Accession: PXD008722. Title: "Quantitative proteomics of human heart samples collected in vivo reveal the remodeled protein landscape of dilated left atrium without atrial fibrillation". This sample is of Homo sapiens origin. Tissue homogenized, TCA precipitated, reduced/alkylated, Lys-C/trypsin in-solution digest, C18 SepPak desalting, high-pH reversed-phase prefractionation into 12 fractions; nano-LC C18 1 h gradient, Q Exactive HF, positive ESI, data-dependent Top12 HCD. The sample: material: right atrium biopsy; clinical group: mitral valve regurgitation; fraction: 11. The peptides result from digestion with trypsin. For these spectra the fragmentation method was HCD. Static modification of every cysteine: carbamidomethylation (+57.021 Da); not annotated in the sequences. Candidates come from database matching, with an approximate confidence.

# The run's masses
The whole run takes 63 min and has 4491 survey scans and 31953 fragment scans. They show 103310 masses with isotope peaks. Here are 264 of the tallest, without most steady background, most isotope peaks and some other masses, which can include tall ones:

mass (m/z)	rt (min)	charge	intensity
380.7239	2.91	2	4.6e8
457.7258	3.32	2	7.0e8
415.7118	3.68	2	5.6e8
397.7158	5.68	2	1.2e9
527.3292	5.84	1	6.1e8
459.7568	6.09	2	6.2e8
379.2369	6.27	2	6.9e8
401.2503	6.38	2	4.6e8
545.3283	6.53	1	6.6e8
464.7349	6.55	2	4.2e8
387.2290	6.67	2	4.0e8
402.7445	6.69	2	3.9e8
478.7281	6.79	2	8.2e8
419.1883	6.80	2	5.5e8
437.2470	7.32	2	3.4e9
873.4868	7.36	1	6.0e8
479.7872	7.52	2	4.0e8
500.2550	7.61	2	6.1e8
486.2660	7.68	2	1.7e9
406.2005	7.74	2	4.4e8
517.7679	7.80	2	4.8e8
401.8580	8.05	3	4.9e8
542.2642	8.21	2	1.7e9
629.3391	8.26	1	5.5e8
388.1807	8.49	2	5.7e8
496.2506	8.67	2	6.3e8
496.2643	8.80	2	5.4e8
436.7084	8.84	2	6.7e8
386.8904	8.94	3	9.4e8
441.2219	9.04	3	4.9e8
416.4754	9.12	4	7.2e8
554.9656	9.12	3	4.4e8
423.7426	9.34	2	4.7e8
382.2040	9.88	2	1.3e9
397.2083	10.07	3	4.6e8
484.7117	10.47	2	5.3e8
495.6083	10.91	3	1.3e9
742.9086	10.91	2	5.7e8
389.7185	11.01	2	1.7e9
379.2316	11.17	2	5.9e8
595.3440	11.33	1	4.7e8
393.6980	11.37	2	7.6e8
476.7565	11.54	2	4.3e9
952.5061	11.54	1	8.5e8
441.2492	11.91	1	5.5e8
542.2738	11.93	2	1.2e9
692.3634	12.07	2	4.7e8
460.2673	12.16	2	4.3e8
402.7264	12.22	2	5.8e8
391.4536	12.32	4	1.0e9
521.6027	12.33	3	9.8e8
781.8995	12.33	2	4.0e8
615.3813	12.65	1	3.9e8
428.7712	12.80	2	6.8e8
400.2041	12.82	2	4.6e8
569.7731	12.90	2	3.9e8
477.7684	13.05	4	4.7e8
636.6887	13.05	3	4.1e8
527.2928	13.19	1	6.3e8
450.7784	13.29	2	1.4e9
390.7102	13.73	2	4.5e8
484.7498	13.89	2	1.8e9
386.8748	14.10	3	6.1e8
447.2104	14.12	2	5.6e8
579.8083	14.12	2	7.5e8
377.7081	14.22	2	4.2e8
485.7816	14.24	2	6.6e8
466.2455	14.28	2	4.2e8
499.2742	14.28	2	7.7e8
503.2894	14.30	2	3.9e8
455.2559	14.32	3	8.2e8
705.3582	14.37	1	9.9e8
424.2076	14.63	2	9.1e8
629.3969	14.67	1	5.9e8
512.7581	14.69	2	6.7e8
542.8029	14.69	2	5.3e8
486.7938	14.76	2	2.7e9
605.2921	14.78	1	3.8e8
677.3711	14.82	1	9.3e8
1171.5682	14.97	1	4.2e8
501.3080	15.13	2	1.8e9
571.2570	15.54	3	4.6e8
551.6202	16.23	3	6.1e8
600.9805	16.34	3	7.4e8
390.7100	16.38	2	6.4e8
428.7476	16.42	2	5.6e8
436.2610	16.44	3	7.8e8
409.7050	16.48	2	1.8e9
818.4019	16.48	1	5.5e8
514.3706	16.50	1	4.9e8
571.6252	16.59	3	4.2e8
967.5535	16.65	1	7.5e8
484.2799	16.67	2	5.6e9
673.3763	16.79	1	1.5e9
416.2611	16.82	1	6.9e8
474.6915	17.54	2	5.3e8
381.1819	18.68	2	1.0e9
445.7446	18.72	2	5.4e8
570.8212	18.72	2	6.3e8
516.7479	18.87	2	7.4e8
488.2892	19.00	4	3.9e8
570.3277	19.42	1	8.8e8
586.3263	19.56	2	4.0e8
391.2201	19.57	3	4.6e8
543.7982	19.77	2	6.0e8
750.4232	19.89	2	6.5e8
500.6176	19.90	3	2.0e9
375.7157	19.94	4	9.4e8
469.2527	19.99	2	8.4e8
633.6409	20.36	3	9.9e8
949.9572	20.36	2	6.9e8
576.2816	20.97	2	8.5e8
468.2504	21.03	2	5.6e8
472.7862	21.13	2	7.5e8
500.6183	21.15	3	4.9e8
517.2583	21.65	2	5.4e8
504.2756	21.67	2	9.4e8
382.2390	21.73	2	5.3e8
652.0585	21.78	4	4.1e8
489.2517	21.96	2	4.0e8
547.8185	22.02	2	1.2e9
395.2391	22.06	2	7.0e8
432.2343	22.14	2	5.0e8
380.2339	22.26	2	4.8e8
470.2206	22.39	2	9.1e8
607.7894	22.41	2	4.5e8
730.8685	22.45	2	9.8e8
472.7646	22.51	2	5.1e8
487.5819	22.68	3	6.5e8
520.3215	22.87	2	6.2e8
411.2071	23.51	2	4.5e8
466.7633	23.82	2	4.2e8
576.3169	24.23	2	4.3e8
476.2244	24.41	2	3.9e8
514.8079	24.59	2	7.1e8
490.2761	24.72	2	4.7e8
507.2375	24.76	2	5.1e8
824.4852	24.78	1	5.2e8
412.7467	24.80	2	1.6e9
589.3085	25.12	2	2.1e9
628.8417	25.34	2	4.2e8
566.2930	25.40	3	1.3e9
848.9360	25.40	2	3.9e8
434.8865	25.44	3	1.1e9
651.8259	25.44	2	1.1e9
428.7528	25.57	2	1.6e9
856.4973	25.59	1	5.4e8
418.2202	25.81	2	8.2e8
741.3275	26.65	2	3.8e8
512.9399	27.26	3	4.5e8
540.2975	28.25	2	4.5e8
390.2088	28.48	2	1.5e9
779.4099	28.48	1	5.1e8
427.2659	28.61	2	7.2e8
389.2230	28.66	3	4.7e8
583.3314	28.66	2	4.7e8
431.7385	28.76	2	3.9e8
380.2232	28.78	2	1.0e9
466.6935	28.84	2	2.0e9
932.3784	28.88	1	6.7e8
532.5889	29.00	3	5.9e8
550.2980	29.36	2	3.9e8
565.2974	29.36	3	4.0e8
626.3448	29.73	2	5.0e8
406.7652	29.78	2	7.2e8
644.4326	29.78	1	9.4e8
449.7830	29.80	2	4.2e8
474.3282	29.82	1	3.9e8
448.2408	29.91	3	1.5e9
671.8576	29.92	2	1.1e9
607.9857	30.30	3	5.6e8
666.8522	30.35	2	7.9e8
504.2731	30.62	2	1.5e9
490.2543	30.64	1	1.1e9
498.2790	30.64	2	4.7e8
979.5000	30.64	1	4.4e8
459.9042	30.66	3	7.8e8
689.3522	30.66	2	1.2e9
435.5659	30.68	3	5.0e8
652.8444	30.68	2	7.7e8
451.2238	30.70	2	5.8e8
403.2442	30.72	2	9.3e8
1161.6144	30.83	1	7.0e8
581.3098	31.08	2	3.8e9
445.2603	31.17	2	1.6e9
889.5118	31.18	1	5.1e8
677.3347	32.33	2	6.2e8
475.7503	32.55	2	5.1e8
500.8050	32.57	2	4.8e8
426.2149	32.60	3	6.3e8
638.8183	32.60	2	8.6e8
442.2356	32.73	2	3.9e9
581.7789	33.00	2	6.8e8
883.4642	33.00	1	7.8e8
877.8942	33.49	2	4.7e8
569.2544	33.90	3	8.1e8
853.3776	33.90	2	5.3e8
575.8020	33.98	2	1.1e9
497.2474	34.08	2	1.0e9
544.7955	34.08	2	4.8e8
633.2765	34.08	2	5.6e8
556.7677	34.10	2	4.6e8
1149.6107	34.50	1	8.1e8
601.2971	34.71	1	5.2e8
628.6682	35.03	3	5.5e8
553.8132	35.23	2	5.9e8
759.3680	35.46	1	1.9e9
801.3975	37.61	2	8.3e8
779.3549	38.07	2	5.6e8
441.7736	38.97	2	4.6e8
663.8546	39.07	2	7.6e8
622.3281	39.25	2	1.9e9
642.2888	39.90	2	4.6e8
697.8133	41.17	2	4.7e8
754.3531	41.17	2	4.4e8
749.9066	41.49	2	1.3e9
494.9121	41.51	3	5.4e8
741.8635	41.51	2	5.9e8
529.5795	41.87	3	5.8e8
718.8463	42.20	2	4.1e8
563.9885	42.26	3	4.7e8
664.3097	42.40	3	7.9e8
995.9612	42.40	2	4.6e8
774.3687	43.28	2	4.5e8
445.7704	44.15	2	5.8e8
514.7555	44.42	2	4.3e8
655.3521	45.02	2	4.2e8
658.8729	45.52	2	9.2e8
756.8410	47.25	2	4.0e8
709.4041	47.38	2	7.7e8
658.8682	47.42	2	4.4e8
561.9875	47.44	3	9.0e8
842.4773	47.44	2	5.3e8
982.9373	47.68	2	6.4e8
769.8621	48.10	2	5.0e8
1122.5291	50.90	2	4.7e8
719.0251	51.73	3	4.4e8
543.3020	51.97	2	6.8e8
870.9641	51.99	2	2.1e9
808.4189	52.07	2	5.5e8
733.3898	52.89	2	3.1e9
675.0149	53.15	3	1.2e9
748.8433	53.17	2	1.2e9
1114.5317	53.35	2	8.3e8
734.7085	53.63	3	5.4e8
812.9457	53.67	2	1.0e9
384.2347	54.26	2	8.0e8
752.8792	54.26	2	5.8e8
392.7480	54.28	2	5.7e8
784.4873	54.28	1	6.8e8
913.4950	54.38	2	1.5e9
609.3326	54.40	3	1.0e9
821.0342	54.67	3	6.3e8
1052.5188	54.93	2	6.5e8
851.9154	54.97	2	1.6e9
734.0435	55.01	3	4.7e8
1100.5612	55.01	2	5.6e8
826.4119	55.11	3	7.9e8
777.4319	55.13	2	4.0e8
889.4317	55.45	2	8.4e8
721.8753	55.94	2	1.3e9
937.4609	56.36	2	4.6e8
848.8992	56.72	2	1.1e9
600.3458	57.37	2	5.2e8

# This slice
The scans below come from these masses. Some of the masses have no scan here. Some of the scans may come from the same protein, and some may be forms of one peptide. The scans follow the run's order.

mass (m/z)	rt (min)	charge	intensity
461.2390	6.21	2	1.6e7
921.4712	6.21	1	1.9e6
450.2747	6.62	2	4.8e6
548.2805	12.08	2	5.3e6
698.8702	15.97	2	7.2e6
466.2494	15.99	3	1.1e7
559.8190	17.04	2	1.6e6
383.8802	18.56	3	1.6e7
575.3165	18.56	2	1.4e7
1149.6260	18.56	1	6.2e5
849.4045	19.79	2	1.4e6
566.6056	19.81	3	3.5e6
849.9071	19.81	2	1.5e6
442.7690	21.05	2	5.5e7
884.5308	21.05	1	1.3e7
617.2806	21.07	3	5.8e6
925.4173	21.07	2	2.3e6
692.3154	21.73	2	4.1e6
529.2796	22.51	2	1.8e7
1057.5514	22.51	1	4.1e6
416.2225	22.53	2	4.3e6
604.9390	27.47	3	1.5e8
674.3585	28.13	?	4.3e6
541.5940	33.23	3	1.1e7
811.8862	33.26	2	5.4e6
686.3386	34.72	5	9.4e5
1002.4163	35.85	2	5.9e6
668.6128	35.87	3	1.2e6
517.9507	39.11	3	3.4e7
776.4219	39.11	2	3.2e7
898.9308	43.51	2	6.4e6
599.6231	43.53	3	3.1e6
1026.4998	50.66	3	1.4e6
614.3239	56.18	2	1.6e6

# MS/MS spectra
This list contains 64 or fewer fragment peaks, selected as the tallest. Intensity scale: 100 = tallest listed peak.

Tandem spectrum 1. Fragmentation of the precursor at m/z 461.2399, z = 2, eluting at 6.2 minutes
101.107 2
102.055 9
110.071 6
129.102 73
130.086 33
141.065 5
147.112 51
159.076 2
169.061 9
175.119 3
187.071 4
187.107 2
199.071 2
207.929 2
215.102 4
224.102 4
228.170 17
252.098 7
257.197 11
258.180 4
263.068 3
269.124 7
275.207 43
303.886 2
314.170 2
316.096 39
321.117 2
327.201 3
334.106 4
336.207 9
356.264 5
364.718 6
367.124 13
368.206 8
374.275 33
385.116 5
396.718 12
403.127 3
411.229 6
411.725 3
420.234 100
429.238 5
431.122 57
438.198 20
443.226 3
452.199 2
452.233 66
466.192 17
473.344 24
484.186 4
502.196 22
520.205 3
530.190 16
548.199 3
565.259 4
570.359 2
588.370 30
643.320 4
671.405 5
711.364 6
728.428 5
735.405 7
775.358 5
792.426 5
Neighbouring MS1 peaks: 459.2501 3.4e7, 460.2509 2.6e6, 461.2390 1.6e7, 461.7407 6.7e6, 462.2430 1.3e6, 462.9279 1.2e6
Identified fragments:
y1: 147.112
y2: 275.207
y3: 374.275
y4: 473.344
y5: 588.370
y6: 735.405
y6++: 368.206
y7: 792.426
y7++: 396.718
b2: 187.071
b3: 334.106
b5: 548.199
b7: 775.358
y1-H2O: 129.102
y1-NH3: 130.086
y2-H2O: 257.197
y2-NH3: 258.180
y3-H2O: 356.264
y5-H2O: 570.359
y6-CH4SO: 671.405
y6-CH4SO++: 336.207
y7-CH4SO: 728.428
y7-CH4SO++: 364.718
b2-H2O: 169.061
b3-H2O: 316.096
b4-H2O: 431.122
b5-H2O: 530.190
b7-CH4SO: 711.364
a1: 102.055
a2: 159.076
a5: 520.205
prec-CH4SO++: 429.238
prec-H2O++: 452.233
internal DV-CO: 187.107
internal DV: 215.102
internal VK: 228.170
internal M[Oxidation]D: 263.068
internal DVV: 314.170
imm. K: 101.107
Candidate: EGM[Oxidation]DVVKK - high
Protein: Peptidyl-prolyl cis-trans isomerase F, mitochondrial (PPIF, P30405)

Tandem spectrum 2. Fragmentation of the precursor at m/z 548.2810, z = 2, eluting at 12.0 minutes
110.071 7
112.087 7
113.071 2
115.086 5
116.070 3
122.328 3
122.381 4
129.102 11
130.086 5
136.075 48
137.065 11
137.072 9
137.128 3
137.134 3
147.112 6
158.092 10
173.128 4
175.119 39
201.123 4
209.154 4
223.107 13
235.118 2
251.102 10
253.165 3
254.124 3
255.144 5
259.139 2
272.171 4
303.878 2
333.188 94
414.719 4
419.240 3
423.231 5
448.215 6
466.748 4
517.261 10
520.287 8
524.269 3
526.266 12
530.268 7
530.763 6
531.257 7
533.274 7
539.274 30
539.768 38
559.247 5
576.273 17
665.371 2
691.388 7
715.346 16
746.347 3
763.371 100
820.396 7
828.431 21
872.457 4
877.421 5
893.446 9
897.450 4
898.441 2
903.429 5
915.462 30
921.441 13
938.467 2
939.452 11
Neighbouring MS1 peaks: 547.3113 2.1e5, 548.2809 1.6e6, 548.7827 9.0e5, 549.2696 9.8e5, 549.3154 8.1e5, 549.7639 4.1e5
Identified fragments:
y1: 175.119
y3: 333.188
y4: 448.215
y5: 576.273
y7++: 423.231
y8++: 466.748
b2: 251.102
b4: 520.287
b6: 763.371
b7: 820.396
b8: 921.441
y1-NH3: 158.092
y2-NH3: 259.139
y5-NH3: 559.247
y6-NH3: 715.346
y7-NH3: 828.431
y7-NH3++: 414.719
y8-NH3: 915.462
b6-NH3: 746.347
b8-H2O: 903.429
a2: 223.107
a8: 893.446
prec-H2O++: 539.274
prec-NH3++: 539.768
internal SL-CO: 173.128
internal SL: 201.123
imm. R-NH3: 112.087
imm. Y: 136.075
Candidate: YSLRQDGTR - high
Protein: Obscurin (OBSCN, Q5VST9)

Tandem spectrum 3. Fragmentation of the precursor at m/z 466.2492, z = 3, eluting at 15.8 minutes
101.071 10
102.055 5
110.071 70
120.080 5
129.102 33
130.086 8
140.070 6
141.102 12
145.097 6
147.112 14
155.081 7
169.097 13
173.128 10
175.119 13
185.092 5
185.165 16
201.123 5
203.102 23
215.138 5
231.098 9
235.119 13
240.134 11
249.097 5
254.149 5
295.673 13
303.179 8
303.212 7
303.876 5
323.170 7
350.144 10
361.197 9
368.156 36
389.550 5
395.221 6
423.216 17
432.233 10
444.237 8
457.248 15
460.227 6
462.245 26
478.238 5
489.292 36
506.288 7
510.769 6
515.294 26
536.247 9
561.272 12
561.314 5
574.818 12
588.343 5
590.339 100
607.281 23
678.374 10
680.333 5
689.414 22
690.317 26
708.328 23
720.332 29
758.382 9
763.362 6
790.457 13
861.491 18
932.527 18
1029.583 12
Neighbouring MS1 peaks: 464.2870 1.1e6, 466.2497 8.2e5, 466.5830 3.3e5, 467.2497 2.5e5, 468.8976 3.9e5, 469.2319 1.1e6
Identified fragments:
y1: 147.112
y2: 303.212
y3: 489.292
y4: 590.339
y4++: 295.673
y5: 689.414
y6: 790.457
y7: 861.491
y8: 932.527
y9: 1029.583
y9++: 515.294
y10+++: 389.550
b2: 231.098
b3: 368.156
b5: 536.247
b6: 607.281
b7: 708.328
y1-H2O: 129.102
y1-NH3: 130.086
y9-H2O++: 506.288
y10-H2O++: 574.818
b3-H2O: 350.144
b7-H2O: 690.317
a2: 203.102
a7: 680.333
internal PA-CO: 141.102
internal PA: 169.097
internal TV-CO: 173.128
internal TV: 201.123
internal HP: 235.119
internal PAA: 240.134
internal TWR: 444.237
imm. E: 102.055
imm. H: 110.071
Candidate: TEHPAATVTWRK - high
Protein: Obscurin (OBSCN, Q5VST9)

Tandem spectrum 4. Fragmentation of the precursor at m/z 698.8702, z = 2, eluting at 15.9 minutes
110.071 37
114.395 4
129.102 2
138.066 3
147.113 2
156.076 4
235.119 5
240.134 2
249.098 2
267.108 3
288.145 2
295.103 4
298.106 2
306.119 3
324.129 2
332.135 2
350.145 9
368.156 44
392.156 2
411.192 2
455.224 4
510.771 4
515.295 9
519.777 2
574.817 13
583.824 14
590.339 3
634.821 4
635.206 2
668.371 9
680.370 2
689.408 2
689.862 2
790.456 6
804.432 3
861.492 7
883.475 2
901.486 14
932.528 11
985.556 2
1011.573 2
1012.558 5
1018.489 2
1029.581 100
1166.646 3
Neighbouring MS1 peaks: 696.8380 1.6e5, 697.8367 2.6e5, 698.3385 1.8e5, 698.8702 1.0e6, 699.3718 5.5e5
The same neutral mass as scan 3, in a different charge state and at about the same time. The peaks in common include that scan's y1, y4, y5, y6, y7, y8, y9 and y9++.
Identified fragments:
y1: 147.113
y4: 590.339
y5: 689.408
y6: 790.456
y7: 861.492
y8: 932.528
y9: 1029.581
y9++: 515.295
y10: 1166.646
y10++: 583.824
b3: 368.156
y1-H2O: 129.102
y9-H2O: 1011.573
y9-NH3: 1012.558
y10-H2O++: 574.817
b3-H2O: 350.145
prec-H2O++: 689.862
internal HP: 235.119
internal PAA: 240.134
internal EH-H2O: 249.098
internal EH: 267.108
imm. H: 110.071
Candidate: TEHPAATVTWRK - high
Protein: Obscurin (OBSCN, Q5VST9)

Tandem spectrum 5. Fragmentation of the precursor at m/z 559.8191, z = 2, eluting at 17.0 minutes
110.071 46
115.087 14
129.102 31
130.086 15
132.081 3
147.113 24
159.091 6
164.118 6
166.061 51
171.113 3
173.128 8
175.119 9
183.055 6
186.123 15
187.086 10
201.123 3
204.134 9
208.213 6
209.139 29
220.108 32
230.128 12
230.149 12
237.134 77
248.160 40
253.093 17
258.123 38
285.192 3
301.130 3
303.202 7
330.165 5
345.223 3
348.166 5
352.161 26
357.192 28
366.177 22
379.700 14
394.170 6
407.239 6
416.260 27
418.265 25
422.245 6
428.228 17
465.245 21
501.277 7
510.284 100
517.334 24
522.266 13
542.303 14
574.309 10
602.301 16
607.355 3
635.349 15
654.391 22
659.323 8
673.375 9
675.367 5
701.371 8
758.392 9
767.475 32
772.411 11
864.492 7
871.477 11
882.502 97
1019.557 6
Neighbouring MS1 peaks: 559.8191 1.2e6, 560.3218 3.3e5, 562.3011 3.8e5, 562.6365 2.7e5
Identified fragments:
y1: 147.113
y2: 248.160
y4: 418.265
y5: 517.334
y6: 654.391
y7: 767.475
y8: 882.502
y9: 1019.557
y9++: 510.284
b2: 237.134
b3: 352.161
b4: 465.245
b5: 602.301
b6: 701.371
b7: 758.392
b7++: 379.700
b8: 871.477
y1-H2O: 129.102
y1-NH3: 130.086
y2-H2O: 230.149
y8-H2O: 864.492
y9-H2O++: 501.277
a2: 209.139
a5: 574.309
a6: 673.375
internal GI: 171.113
internal HD: 253.093
internal HDL: 366.177
internal LHVG: 407.239
imm. H: 110.071
Candidate: VHDLHVGITK - high
Protein: Obscurin (OBSCN, Q5VST9)

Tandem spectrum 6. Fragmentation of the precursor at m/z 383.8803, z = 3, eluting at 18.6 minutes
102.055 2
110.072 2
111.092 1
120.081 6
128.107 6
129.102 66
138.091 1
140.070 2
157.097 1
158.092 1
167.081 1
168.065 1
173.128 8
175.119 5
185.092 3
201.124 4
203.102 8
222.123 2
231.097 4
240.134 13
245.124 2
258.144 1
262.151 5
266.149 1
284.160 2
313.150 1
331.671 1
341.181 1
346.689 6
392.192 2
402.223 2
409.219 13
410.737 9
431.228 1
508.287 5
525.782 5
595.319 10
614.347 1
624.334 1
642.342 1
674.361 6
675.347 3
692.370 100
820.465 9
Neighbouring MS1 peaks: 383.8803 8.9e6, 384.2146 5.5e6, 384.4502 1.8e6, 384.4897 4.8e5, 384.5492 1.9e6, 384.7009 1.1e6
Identified fragments:
y1: 175.119
y2: 262.151
y3: 409.219
y4: 508.287
y5: 595.319
y6: 692.370
y6++: 346.689
y7: 820.465
y7++: 410.737
y9++: 525.782
b2: 201.124
b6: 642.342
y1-NH3: 158.092
y2-NH3: 245.124
y3-NH3: 392.192
y6-H2O: 674.361
y6-NH3: 675.347
y7-NH3++: 402.223
b6-H2O: 624.334
a2: 173.128
a6: 614.347
internal PS-CO: 157.097
internal PS-H2O: 167.081
internal PS: 185.092
internal TE-CO: 203.102
internal TE: 231.097
internal EK-H2O: 240.134
internal EK: 258.144
internal PSV-H2O: 266.149
internal PSV: 284.160
internal PSVF: 431.228
imm. E: 102.055
imm. F: 120.081
Candidate: VTEKPSVFSR - high
Protein: Obscurin (OBSCN, Q5VST9)

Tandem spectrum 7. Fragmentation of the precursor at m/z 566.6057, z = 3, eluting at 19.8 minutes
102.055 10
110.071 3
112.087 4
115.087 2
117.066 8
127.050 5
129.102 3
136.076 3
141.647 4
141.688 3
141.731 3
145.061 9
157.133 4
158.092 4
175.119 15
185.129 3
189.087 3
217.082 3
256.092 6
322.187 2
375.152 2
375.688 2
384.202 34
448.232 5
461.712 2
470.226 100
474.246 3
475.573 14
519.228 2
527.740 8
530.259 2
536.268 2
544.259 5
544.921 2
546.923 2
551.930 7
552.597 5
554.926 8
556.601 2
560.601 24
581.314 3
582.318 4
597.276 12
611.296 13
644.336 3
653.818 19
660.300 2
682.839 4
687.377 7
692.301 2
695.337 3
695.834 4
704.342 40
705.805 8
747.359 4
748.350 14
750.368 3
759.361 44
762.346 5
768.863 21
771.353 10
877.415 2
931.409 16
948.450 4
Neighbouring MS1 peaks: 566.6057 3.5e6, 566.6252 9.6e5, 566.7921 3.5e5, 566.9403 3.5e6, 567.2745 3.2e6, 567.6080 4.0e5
Identified fragments:
y1: 175.119
y3: 448.232
y4: 611.296
y5++: 384.202
y7++: 470.226
y8++: 527.740
y11+++: 475.573
b2: 145.061
b4: 375.152
b6: 644.336
b7: 759.361
b9: 931.409
b10++: 544.259
b12++: 705.805
b13++: 762.346
y1-NH3: 158.092
y5-NH3: 750.368
y5-NH3++: 375.688
y7-NH3++: 461.712
y8-NH3++: 519.228
y9-NH3++: 597.276
y10-NH3++: 653.818
y11-NH3++: 704.342
y12-NH3++: 768.863
b2-H2O: 127.050
b3-H2O: 256.092
a2: 117.066
prec-H2O+++: 560.601
internal SE-CO: 189.087
internal SE: 217.082
imm. E: 102.055
imm. R-NH3: 112.087
imm. Y: 136.076
Candidate: GSETLRDGDRYCLR - high
Protein: Obscurin (OBSCN, Q5VST9)

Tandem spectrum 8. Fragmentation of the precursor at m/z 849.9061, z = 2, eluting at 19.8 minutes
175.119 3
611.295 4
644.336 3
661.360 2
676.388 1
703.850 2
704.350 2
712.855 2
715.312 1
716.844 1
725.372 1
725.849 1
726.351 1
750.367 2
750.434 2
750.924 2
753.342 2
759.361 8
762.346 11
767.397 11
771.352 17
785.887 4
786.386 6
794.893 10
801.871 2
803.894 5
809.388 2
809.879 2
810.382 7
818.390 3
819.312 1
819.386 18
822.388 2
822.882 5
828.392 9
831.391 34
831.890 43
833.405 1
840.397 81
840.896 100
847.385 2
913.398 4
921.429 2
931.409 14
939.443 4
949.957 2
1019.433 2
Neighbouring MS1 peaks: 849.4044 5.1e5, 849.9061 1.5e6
Identified fragments:
y1: 175.119
y4: 611.295
y5: 767.397
y7: 939.443
y11++: 712.855
b6: 644.336
b7: 759.361
b9: 931.409
b13++: 762.346
y5-NH3: 750.367
y7-H2O: 921.429
y11-H2O++: 703.850
b9-H2O: 913.398
b13-H2O++: 753.342
prec-H2O++: 840.397
prec-NH3++: 840.896
y11-H2O++ M+1: 704.350
Candidate: GSETLRDGDRYCLR picked at isotope +1 - fairly high
Protein: Obscurin (OBSCN, Q5VST9)

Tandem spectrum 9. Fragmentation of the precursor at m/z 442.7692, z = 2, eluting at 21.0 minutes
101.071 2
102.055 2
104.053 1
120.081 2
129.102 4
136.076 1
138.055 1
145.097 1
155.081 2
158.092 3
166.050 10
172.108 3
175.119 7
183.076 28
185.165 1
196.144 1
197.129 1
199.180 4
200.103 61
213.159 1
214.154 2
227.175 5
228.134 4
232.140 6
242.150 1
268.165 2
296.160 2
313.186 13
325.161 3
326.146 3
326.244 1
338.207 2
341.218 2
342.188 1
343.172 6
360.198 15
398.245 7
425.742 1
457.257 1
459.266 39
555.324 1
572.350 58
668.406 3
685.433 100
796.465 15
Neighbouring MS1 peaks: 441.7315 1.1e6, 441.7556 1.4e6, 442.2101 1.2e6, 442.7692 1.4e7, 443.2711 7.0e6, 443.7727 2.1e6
Identified fragments:
y1: 175.119
y2: 232.140
y3: 360.198
y4: 459.266
y5: 572.350
y6: 685.433
b2: 200.103
b3: 313.186
y1-NH3: 158.092
y3-H2O: 342.188
y3-NH3: 343.172
y5-NH3: 555.324
y6-NH3: 668.406
y7-NH3: 796.465
b2-NH3: 183.076
b3-NH3: 296.160
a2: 172.108
internal LV-CO: 185.165
internal LL-CO: 199.180
internal LV: 213.159
internal QL-CO: 214.154
internal LL: 227.175
internal VQ: 228.134
internal QL: 242.150
internal LLV: 326.244
internal LVQ: 341.218
imm. Q: 101.071
Candidate: AQLLVQGR - high
Protein: Obscurin (OBSCN, Q5VST9)

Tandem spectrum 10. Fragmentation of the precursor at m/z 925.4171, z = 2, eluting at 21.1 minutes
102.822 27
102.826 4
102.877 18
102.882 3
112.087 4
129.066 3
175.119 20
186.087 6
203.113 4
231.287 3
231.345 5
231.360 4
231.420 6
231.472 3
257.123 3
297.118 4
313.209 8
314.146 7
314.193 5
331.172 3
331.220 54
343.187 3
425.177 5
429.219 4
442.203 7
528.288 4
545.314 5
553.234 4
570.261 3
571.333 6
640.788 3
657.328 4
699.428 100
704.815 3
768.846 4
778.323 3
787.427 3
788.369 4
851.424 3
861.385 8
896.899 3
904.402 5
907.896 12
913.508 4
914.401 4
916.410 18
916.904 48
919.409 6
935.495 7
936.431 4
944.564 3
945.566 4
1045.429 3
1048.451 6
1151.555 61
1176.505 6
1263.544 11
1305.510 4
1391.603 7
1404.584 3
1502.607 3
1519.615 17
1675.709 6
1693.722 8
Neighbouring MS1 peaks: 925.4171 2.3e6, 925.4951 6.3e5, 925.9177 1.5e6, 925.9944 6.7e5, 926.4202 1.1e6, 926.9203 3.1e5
Identified fragments:
y1: 175.119
y2: 331.220
y4: 545.314
y7: 936.431
y10++: 640.788
y11++: 704.815
y12++: 768.846
y14++: 861.385
y15++: 896.899
b2: 129.066
b3: 186.087
b4: 314.146
b5: 442.203
b6: 570.261
b9: 914.401
b10: 1045.429
b12: 1305.510
b13: 1404.584
b14: 1519.615
b15: 1675.709
y2-H2O: 313.209
y2-NH3: 314.193
y3-NH3: 429.219
y4-NH3: 528.288
y5-NH3: 657.328
y6-NH3: 788.369
y7-NH3: 919.409
y8-NH3: 1048.451
y9-NH3: 1176.505
y10-NH3: 1263.544
y11-NH3: 1391.603
b4-NH3: 297.118
b5-NH3: 425.177
b6-NH3: 553.234
prec-H2O++: 916.410
prec-NH3++: 916.904
internal QQ: 257.123
imm. R-NH3: 112.087
Candidate: GAGQQQSQEMMEVDRR - high
Protein: Protein phosphatase 1 regulatory subunit 7 (PPP1R7, Q15435)

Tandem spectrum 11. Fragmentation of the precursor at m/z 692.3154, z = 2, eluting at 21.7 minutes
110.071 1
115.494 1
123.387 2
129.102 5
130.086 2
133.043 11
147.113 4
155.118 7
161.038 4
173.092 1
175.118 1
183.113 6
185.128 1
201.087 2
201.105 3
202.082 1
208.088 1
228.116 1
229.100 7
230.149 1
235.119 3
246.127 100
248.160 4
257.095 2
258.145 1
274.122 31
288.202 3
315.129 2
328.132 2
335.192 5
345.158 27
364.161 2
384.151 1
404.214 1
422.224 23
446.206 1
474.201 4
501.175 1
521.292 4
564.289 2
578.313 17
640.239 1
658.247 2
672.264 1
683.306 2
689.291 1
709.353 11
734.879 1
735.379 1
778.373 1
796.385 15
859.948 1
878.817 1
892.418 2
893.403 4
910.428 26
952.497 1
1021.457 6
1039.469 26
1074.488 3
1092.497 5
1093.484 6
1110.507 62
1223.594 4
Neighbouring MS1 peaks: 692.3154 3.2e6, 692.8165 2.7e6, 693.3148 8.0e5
Identified fragments:
y1: 147.113
y2: 248.160
y3: 335.192
y4: 422.224
y5: 521.292
y6: 578.313
y7: 709.353
y8: 796.385
y9: 910.428
y10: 1039.469
y11: 1110.507
y12: 1223.594
b2: 274.122
b3: 345.158
b4: 474.201
y1-H2O: 129.102
y1-NH3: 130.086
y2-H2O: 230.149
y4-H2O: 404.214
y8-H2O: 778.373
y9-H2O: 892.418
y9-NH3: 893.403
y10-H2O: 1021.457
y11-H2O: 1092.497
y11-NH3: 1093.484
b6-NH3: 658.247
a1: 133.043
a2: 246.127
a4: 446.206
prec-H2O++: 683.306
internal AE-CO: 173.092
internal LA: 185.128
internal AE: 201.087
internal NS: 202.082
internal AEN: 315.129
Candidate: CLAENSMGVSSTK - high
Protein: Obscurin (OBSCN, Q5VST9)

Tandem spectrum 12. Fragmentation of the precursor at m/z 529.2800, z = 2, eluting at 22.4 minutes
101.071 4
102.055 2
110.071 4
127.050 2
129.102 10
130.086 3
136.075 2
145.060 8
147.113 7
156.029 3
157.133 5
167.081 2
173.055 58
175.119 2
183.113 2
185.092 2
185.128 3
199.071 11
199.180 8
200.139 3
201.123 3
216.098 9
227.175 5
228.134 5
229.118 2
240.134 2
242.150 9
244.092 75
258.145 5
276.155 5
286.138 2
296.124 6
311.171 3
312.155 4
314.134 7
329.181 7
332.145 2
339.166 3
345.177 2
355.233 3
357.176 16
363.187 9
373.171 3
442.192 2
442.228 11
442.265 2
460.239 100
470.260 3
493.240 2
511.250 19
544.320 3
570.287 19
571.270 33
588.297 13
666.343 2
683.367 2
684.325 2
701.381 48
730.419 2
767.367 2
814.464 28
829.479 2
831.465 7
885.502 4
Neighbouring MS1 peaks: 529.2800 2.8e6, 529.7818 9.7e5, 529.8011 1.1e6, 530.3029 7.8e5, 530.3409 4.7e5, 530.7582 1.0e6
Identified fragments:
y1: 147.113
y2: 276.155
y3: 363.187
y4: 460.239
y5: 588.297
y6: 701.381
y7: 814.464
y8: 885.502
b2: 173.055
b3: 244.092
b4: 357.176
b5: 470.260
y1-H2O: 129.102
y1-NH3: 130.086
y2-H2O: 258.145
y3-H2O: 345.177
y4-H2O: 442.228
y5-H2O: 570.287
y5-NH3: 571.270
y5-NH3++: 286.138
y6-H2O: 683.367
b4-H2O: 339.166
a2: 145.060
a3: 216.098
a5: 442.265
internal AL-CO: 157.133
internal PS-H2O: 167.081
internal PS: 185.092
internal AL: 185.128
internal LL-CO: 199.180
internal LL: 227.175
internal LQ: 242.150
internal PSE-H2O: 296.124
internal PSE: 314.134
internal LLQ: 355.233
internal QPSE: 442.192
imm. Q: 101.071
imm. E: 102.055
Candidate: DGALLQPSEK - high
Protein: Obscurin (OBSCN, Q5VST9)
Apparently also in the isolation window: QVTSVLQQR, 2+, precursor 529.80. Ions: y1 175.119, b2 228.134, b3 329.181, y4 544.320, y6 730.419, y7 831.465

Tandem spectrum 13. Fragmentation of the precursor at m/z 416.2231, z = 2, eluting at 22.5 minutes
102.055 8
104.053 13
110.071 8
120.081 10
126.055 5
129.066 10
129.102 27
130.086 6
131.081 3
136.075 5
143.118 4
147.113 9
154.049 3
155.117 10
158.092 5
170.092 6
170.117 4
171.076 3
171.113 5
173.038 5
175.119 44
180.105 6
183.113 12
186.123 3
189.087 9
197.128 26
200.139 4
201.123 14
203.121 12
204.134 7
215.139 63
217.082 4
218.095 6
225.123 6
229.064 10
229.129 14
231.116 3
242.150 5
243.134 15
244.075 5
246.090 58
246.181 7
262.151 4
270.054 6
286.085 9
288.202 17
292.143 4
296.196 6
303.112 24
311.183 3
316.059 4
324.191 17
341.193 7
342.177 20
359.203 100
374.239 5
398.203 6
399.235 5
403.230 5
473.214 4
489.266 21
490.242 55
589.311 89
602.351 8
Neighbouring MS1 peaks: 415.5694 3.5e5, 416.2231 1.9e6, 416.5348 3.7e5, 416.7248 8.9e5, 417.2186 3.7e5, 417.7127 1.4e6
Identified fragments:
y1: 175.119
y2: 262.151
y3: 359.203
y4: 490.242
y5: 589.311
b2: 243.134
y1-NH3: 158.092
y3-H2O: 341.193
y3-NH3: 342.177
y4-NH3: 473.214
b2-H2O: 225.123
b3-H2O: 324.191
a1: 102.055
a2: 215.139
internal VM-CO: 203.121
internal VM: 231.116
imm. M: 104.053
Candidate: EIVMPSR - high
Protein: Myocardial zonula adherens protein (MYZAP, P0CAP1)

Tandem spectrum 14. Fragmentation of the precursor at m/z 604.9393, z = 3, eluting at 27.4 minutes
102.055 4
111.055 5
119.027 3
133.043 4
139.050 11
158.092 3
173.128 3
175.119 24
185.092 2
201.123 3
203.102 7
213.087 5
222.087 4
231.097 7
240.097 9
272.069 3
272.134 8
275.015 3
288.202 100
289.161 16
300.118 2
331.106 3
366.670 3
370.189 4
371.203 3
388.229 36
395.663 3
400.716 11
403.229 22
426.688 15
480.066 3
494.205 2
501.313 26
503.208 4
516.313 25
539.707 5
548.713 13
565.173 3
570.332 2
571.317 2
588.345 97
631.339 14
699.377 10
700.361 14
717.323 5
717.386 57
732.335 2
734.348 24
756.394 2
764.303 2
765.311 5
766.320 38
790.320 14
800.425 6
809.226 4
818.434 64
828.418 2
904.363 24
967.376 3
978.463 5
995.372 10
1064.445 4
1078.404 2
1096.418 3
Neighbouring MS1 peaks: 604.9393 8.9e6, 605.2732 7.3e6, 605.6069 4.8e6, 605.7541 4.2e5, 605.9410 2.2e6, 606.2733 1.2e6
Identified fragments: no assignments
Candidate: no confident match

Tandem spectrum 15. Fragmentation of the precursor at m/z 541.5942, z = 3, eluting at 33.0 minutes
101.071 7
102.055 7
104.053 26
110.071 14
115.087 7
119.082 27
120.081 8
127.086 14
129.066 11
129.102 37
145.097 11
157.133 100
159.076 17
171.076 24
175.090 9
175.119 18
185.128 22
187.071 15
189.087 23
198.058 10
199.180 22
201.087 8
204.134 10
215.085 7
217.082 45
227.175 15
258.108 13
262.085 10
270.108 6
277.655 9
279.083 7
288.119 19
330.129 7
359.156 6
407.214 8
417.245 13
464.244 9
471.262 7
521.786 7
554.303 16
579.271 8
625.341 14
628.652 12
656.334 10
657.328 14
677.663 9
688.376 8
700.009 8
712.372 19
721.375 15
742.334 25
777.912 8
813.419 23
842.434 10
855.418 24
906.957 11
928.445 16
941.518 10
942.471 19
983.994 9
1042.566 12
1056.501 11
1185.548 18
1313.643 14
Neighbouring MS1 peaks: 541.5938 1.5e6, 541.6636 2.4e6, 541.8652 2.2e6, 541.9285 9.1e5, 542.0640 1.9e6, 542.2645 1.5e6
Identified fragments:
y2: 204.134
y6: 688.376
y9: 941.518
y9++: 471.262
y10: 1042.566
y10++: 521.786
b2: 262.085
y1-H2O: 129.102
imm. M: 104.053
imm. H: 110.071
imm. F: 120.081
Candidate: TCSTMTGPVHFTVGK - fairly high
Protein: Obscurin (OBSCN, Q5VST9)
Apparently also in the isolation window: AITDAAMM[Oxidation]AEELKKEQDTSAHLER, 5+, precursor 541.66. Ions: y1 175.119, b2 185.128, y3 417.245, y4 554.303, y5 625.341, y6 712.372, y7 813.419, y8 928.445, y9 1056.501, y10 1185.548, y11 1313.643

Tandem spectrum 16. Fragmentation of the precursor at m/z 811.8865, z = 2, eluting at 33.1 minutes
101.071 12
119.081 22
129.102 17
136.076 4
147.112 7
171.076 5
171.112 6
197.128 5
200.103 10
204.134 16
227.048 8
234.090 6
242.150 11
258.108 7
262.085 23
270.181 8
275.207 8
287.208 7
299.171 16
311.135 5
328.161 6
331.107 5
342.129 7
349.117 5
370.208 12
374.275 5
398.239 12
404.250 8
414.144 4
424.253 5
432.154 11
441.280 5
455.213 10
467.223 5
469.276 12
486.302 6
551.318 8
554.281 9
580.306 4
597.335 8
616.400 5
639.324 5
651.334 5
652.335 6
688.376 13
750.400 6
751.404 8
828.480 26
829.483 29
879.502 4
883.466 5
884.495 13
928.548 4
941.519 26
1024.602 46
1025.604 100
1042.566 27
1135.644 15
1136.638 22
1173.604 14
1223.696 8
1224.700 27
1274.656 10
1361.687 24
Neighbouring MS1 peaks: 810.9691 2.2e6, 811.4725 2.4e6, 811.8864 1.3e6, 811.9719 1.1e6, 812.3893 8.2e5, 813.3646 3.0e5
The same neutral mass as scan 15, at another charge and at about the same time. Recurring here: that scan's b2, y2, y6, y9 and y10.
Identified fragments:
y1: 147.112
y2: 204.134
y4: 404.250
y5: 551.318
y6: 688.376
y8: 884.495
y9: 941.519
y10: 1042.566
y11: 1173.604
y12: 1274.656
y13: 1361.687
b2: 262.085
b3: 349.117
y1-H2O: 129.102
b3-H2O: 331.107
b4-H2O: 432.154
a2: 234.090
Candidate: TCSTMTGPVHFTVGK - high
Protein: Obscurin (OBSCN, Q5VST9)
Apparently also in the isolation window: VGLQAQPVPDEIVKK, 2+, precursor 810.97. Ions: b3 270.181, y2 275.207, y3 374.275, b4 398.239, b5 469.276, b6 597.335, y5 616.400, y7 828.480, y9 1024.602, y11 1223.696

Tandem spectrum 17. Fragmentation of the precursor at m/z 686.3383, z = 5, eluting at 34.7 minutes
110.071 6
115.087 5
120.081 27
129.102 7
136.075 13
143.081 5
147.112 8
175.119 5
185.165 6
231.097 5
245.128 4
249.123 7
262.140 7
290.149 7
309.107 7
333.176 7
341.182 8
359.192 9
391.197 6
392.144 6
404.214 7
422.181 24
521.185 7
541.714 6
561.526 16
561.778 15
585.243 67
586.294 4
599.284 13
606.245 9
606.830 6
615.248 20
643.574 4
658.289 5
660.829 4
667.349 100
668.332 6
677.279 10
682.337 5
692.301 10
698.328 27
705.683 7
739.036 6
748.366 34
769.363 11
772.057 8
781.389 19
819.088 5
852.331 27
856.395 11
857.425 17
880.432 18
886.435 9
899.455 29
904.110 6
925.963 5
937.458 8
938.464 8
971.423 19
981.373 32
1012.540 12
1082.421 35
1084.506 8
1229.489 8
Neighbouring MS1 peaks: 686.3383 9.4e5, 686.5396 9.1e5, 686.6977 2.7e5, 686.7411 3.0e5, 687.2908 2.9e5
Identified fragments:
y1: 175.119
y3: 422.181
y4: 585.243
y5: 698.328
y6: 769.363
y7: 856.395
y8: 971.423
y9: 1084.506
b11++: 599.284
b20+++: 705.683
b21+++: 748.366
b22+++: 781.389
b23+++: 819.088
b24+++: 857.425
b25+++: 886.435
b8-NH3: 880.432
prec-H2O^5: 682.337
imm. H: 110.071
imm. Y: 136.075
Candidate: SKRHETASQGDTHTLTVHGAQVLDSAIYSCR picked at isotope +2 - fairly high
Protein: Obscurin (OBSCN, Q5VST9)

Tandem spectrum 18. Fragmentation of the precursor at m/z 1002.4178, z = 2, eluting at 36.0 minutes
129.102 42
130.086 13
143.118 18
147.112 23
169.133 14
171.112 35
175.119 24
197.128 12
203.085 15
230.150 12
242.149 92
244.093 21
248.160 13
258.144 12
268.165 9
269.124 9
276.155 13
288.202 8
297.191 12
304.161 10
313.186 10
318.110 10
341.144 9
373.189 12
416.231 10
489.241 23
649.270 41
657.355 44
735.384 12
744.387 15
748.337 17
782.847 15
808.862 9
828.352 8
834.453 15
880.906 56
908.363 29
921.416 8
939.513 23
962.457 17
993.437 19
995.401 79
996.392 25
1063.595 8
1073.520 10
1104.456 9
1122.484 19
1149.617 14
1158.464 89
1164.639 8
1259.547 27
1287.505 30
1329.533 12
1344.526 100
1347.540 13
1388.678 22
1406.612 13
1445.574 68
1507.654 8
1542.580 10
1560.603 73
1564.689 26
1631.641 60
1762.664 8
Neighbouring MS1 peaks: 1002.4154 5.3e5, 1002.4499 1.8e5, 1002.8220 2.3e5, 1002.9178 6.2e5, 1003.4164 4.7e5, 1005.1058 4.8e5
Identified fragments:
y1: 175.119
y2: 304.161
y4: 489.241
y5: 649.270
y6: 748.337
y7: 908.363
y8: 995.401
y9: 1158.464
y10: 1287.505
y11: 1344.526
y12: 1445.574
y13: 1560.603
y14: 1631.641
y15: 1762.664
b2: 171.112
b3: 242.149
b4: 373.189
y13-H2O: 1542.580
b9-H2O: 828.352
a2: 143.118
internal AM: 203.085
internal MAD: 318.110
Candidate: GLAMADTGEYSCVCGQER - high
Protein: Obscurin (OBSCN, Q5VST9)

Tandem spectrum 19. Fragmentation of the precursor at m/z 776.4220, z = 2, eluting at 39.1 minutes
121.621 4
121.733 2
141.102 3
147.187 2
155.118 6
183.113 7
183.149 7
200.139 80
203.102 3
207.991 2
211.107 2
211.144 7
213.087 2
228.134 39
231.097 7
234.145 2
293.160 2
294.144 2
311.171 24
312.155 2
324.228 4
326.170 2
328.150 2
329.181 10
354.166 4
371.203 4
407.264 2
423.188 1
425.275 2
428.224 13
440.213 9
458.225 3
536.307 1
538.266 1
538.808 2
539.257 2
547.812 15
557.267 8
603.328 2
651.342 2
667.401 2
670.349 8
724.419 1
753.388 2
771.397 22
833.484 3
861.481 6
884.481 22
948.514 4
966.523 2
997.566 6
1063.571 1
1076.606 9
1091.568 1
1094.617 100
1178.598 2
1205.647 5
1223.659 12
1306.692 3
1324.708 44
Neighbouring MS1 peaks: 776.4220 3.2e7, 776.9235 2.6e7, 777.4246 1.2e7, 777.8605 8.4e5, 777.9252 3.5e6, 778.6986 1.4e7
Identified fragments:
y2: 234.145
y3: 371.203
y4: 428.224
y5: 557.267
y6: 670.349
y7: 771.397
y8: 884.481
y9: 997.566
y10: 1094.617
y10++: 547.812
y11: 1223.659
y12: 1324.708
b2: 228.134
b3: 329.181
b4: 458.225
y5-H2O: 539.257
y7-H2O: 753.388
y10-H2O: 1076.606
y10-H2O++: 538.808
y11-H2O: 1205.647
y11-H2O++: 603.328
y12-H2O: 1306.692
b2-NH3: 211.107
b3-H2O: 311.171
b3-NH3: 312.155
b4-H2O: 440.213
a2: 200.139
internal PI-CO: 183.149
internal TE-CO: 203.102
internal PI: 211.144
internal TE-H2O: 213.087
internal TE: 231.097
internal PII: 324.228
internal TEP: 328.150
internal PIIT: 425.275
internal PIITLE: 667.401
Candidate: NITEPIITLEGHSK - high
Protein: Coronin-6 (CORO6, Q6QEF8)

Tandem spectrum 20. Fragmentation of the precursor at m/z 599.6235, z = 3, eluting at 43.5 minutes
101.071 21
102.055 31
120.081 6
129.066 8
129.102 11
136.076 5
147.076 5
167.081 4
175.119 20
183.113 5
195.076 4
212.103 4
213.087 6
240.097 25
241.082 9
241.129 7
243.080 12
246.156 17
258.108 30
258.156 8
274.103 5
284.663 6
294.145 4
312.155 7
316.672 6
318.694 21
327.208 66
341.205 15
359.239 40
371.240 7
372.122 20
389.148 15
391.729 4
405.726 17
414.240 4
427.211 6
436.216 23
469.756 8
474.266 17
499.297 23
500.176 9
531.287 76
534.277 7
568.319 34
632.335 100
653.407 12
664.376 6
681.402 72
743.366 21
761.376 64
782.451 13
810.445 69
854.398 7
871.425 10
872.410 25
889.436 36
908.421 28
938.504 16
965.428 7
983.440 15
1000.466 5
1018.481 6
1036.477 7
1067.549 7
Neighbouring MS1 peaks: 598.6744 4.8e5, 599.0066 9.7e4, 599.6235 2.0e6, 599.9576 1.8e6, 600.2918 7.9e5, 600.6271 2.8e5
Identified fragments:
y1: 175.119
y2: 246.156
y3: 359.239
y4: 474.266
y5: 531.287
y6: 632.335
y6++: 316.672
y7: 761.376
y8: 889.436
y9: 1018.481
b2: 258.156
b3: 371.240
b4: 499.297
b7: 908.421
b8: 1036.477
y7-H2O: 743.366
y8-H2O: 871.425
y8-NH3: 872.410
y8-H2O++: 436.216
y9-H2O: 1000.466
b2-NH3: 241.129
b5-H3PO4: 568.319
b5-H3PO4++: 284.663
b6-H3PO4: 681.402
b6-H3PO4++: 341.205
b7-H3PO4: 810.445
b7-H3PO4++: 405.726
b8-H3PO4: 938.504
b8-H3PO4++: 469.756
b9-H3PO4: 1067.549
b9-H3PO4++: 534.277
internal EQ-H2O: 240.097
internal EQ: 258.108
internal TGD: 274.103
imm. Q: 101.071
imm. E: 102.055
Candidate: TRLQS[Phospho]LEQETGDIAR - high
Protein: Obscurin (OBSCN, Q5VST9)

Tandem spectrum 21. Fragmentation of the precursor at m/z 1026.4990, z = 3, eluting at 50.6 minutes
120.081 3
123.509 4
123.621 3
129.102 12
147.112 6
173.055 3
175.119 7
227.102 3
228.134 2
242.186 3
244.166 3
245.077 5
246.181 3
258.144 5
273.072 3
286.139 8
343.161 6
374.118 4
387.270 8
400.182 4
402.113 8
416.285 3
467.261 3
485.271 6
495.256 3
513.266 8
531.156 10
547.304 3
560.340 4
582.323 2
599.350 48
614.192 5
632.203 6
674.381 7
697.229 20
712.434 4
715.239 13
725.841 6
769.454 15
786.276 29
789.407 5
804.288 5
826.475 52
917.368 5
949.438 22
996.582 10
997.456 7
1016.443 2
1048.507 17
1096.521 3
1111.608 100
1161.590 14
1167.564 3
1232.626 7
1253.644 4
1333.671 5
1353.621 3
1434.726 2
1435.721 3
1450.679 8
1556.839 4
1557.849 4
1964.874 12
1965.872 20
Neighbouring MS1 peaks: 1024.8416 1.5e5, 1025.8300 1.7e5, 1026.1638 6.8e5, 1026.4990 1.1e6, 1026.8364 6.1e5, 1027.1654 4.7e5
Identified fragments:
y1: 175.119
y8: 997.456
y9: 1096.521
y10: 1167.564
y12: 1353.621
y13: 1450.679
y13++: 725.841
b2: 242.186
b12: 1253.644
b13-NH3: 1333.671
imm. F: 120.081
Candidate: LKLSPEWGAAEAPEFPGEAVSEDEYKAR picked at isotope +1 - fairly high
Protein: Obscurin (OBSCN, Q5VST9)

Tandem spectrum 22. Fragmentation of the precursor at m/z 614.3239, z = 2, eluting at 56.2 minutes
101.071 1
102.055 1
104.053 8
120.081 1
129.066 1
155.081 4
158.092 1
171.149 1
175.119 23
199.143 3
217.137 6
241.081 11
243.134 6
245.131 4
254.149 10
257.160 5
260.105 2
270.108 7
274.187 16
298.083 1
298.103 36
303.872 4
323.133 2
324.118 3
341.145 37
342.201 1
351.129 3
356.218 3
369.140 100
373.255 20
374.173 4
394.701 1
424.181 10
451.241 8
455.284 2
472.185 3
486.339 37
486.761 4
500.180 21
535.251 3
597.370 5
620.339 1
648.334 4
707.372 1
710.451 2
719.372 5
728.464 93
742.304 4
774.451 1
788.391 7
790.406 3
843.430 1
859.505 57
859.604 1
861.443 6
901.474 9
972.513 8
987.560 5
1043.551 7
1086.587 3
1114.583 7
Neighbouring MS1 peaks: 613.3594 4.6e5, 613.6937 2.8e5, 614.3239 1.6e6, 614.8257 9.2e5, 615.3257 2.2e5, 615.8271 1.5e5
Identified fragments:
y1: 175.119
y2: 274.187
y3: 373.255
y4: 486.339
y6: 728.464
y7: 859.505
y9: 987.560
b2: 241.081
b3: 298.103
b4: 369.140
b5: 500.180
b7: 742.304
y1-NH3: 158.092
y2-NH3: 257.160
y5-H2O: 597.370
y6-H2O: 710.451
b4-H2O: 351.129
a3: 270.108
a4: 341.145
a5: 472.185
internal GA: 129.066
internal VV-CO: 171.149
internal VV: 199.143
internal ML-CO: 217.137
internal LE: 243.134
internal ML: 245.131
internal GAM: 260.105
internal ELV: 342.201
internal LEL: 356.218
internal MLE: 374.173
internal LELV: 455.284
imm. Q: 101.071
imm. E: 102.055
imm. M: 104.053
Candidate: [Gln->pyro-Glu]-QEGAMLELVVR - high
Protein: Obscurin (OBSCN, Q5VST9)

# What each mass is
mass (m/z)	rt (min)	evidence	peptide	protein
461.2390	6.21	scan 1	EGM[Oxidation]DVVKK	PPIF
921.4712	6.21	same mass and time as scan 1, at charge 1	EGM[Oxidation]DVVKK	PPIF
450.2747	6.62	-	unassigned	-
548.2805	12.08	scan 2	YSLRQDGTR	OBSCN
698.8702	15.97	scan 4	TEHPAATVTWRK	OBSCN
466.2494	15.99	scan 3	TEHPAATVTWRK	OBSCN
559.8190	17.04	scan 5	VHDLHVGITK	OBSCN
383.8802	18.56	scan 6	VTEKPSVFSR	OBSCN
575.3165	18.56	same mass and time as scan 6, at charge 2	VTEKPSVFSR	OBSCN
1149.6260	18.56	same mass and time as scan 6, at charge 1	VTEKPSVFSR	OBSCN
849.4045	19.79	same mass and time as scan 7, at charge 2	GSETLRDGDRYCLR	OBSCN
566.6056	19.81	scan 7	GSETLRDGDRYCLR	OBSCN
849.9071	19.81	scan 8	GSETLRDGDRYCLR picked at isotope +1	OBSCN
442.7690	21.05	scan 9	AQLLVQGR	OBSCN
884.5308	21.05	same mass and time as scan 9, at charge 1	AQLLVQGR	OBSCN
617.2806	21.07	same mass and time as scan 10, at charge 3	GAGQQQSQEMMEVDRR	PPP1R7
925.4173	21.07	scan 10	GAGQQQSQEMMEVDRR	PPP1R7
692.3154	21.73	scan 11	CLAENSMGVSSTK	OBSCN
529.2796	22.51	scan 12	DGALLQPSEK	OBSCN
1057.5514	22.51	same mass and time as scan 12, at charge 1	DGALLQPSEK	OBSCN
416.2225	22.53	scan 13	EIVMPSR	MYZAP
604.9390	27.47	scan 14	unassigned	-
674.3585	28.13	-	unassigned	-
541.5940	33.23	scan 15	TCSTMTGPVHFTVGK	OBSCN
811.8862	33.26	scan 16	TCSTMTGPVHFTVGK	OBSCN
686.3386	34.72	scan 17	SKRHETASQGDTHTLTVHGAQVLDSAIYSCR picked at isotope +2	OBSCN
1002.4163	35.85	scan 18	GLAMADTGEYSCVCGQER	OBSCN
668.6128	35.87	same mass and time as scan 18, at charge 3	GLAMADTGEYSCVCGQER	OBSCN
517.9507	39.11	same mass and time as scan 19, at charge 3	NITEPIITLEGHSK	CORO6
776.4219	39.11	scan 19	NITEPIITLEGHSK	CORO6
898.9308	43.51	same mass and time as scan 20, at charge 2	TRLQS[Phospho]LEQETGDIAR	OBSCN
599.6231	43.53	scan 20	TRLQS[Phospho]LEQETGDIAR	OBSCN
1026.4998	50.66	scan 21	LKLSPEWGAAEAPEFPGEAVSEDEYKAR picked at isotope +1	OBSCN
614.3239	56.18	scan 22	[Gln->pyro-Glu]-QEGAMLELVVR	OBSCN

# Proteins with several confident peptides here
- Scans 2, 3, 4, 5, 6, 7, 8, 9, 11, 12, 15, 16, 17, 18, 20, 21 and 22: 14 peptides of Obscurin (OBSCN, Q5VST9). These scans cover residues 1762-1792, 1934-1943, 2441-2455, 2731-2740, 2939-2950, 2996-3003, 3091-3100, 3234-3244, 3308-3321, 3597-3614, 3846-3854, 4072-4086, 5199-5211 and 5666-5693 of its 7968 residues.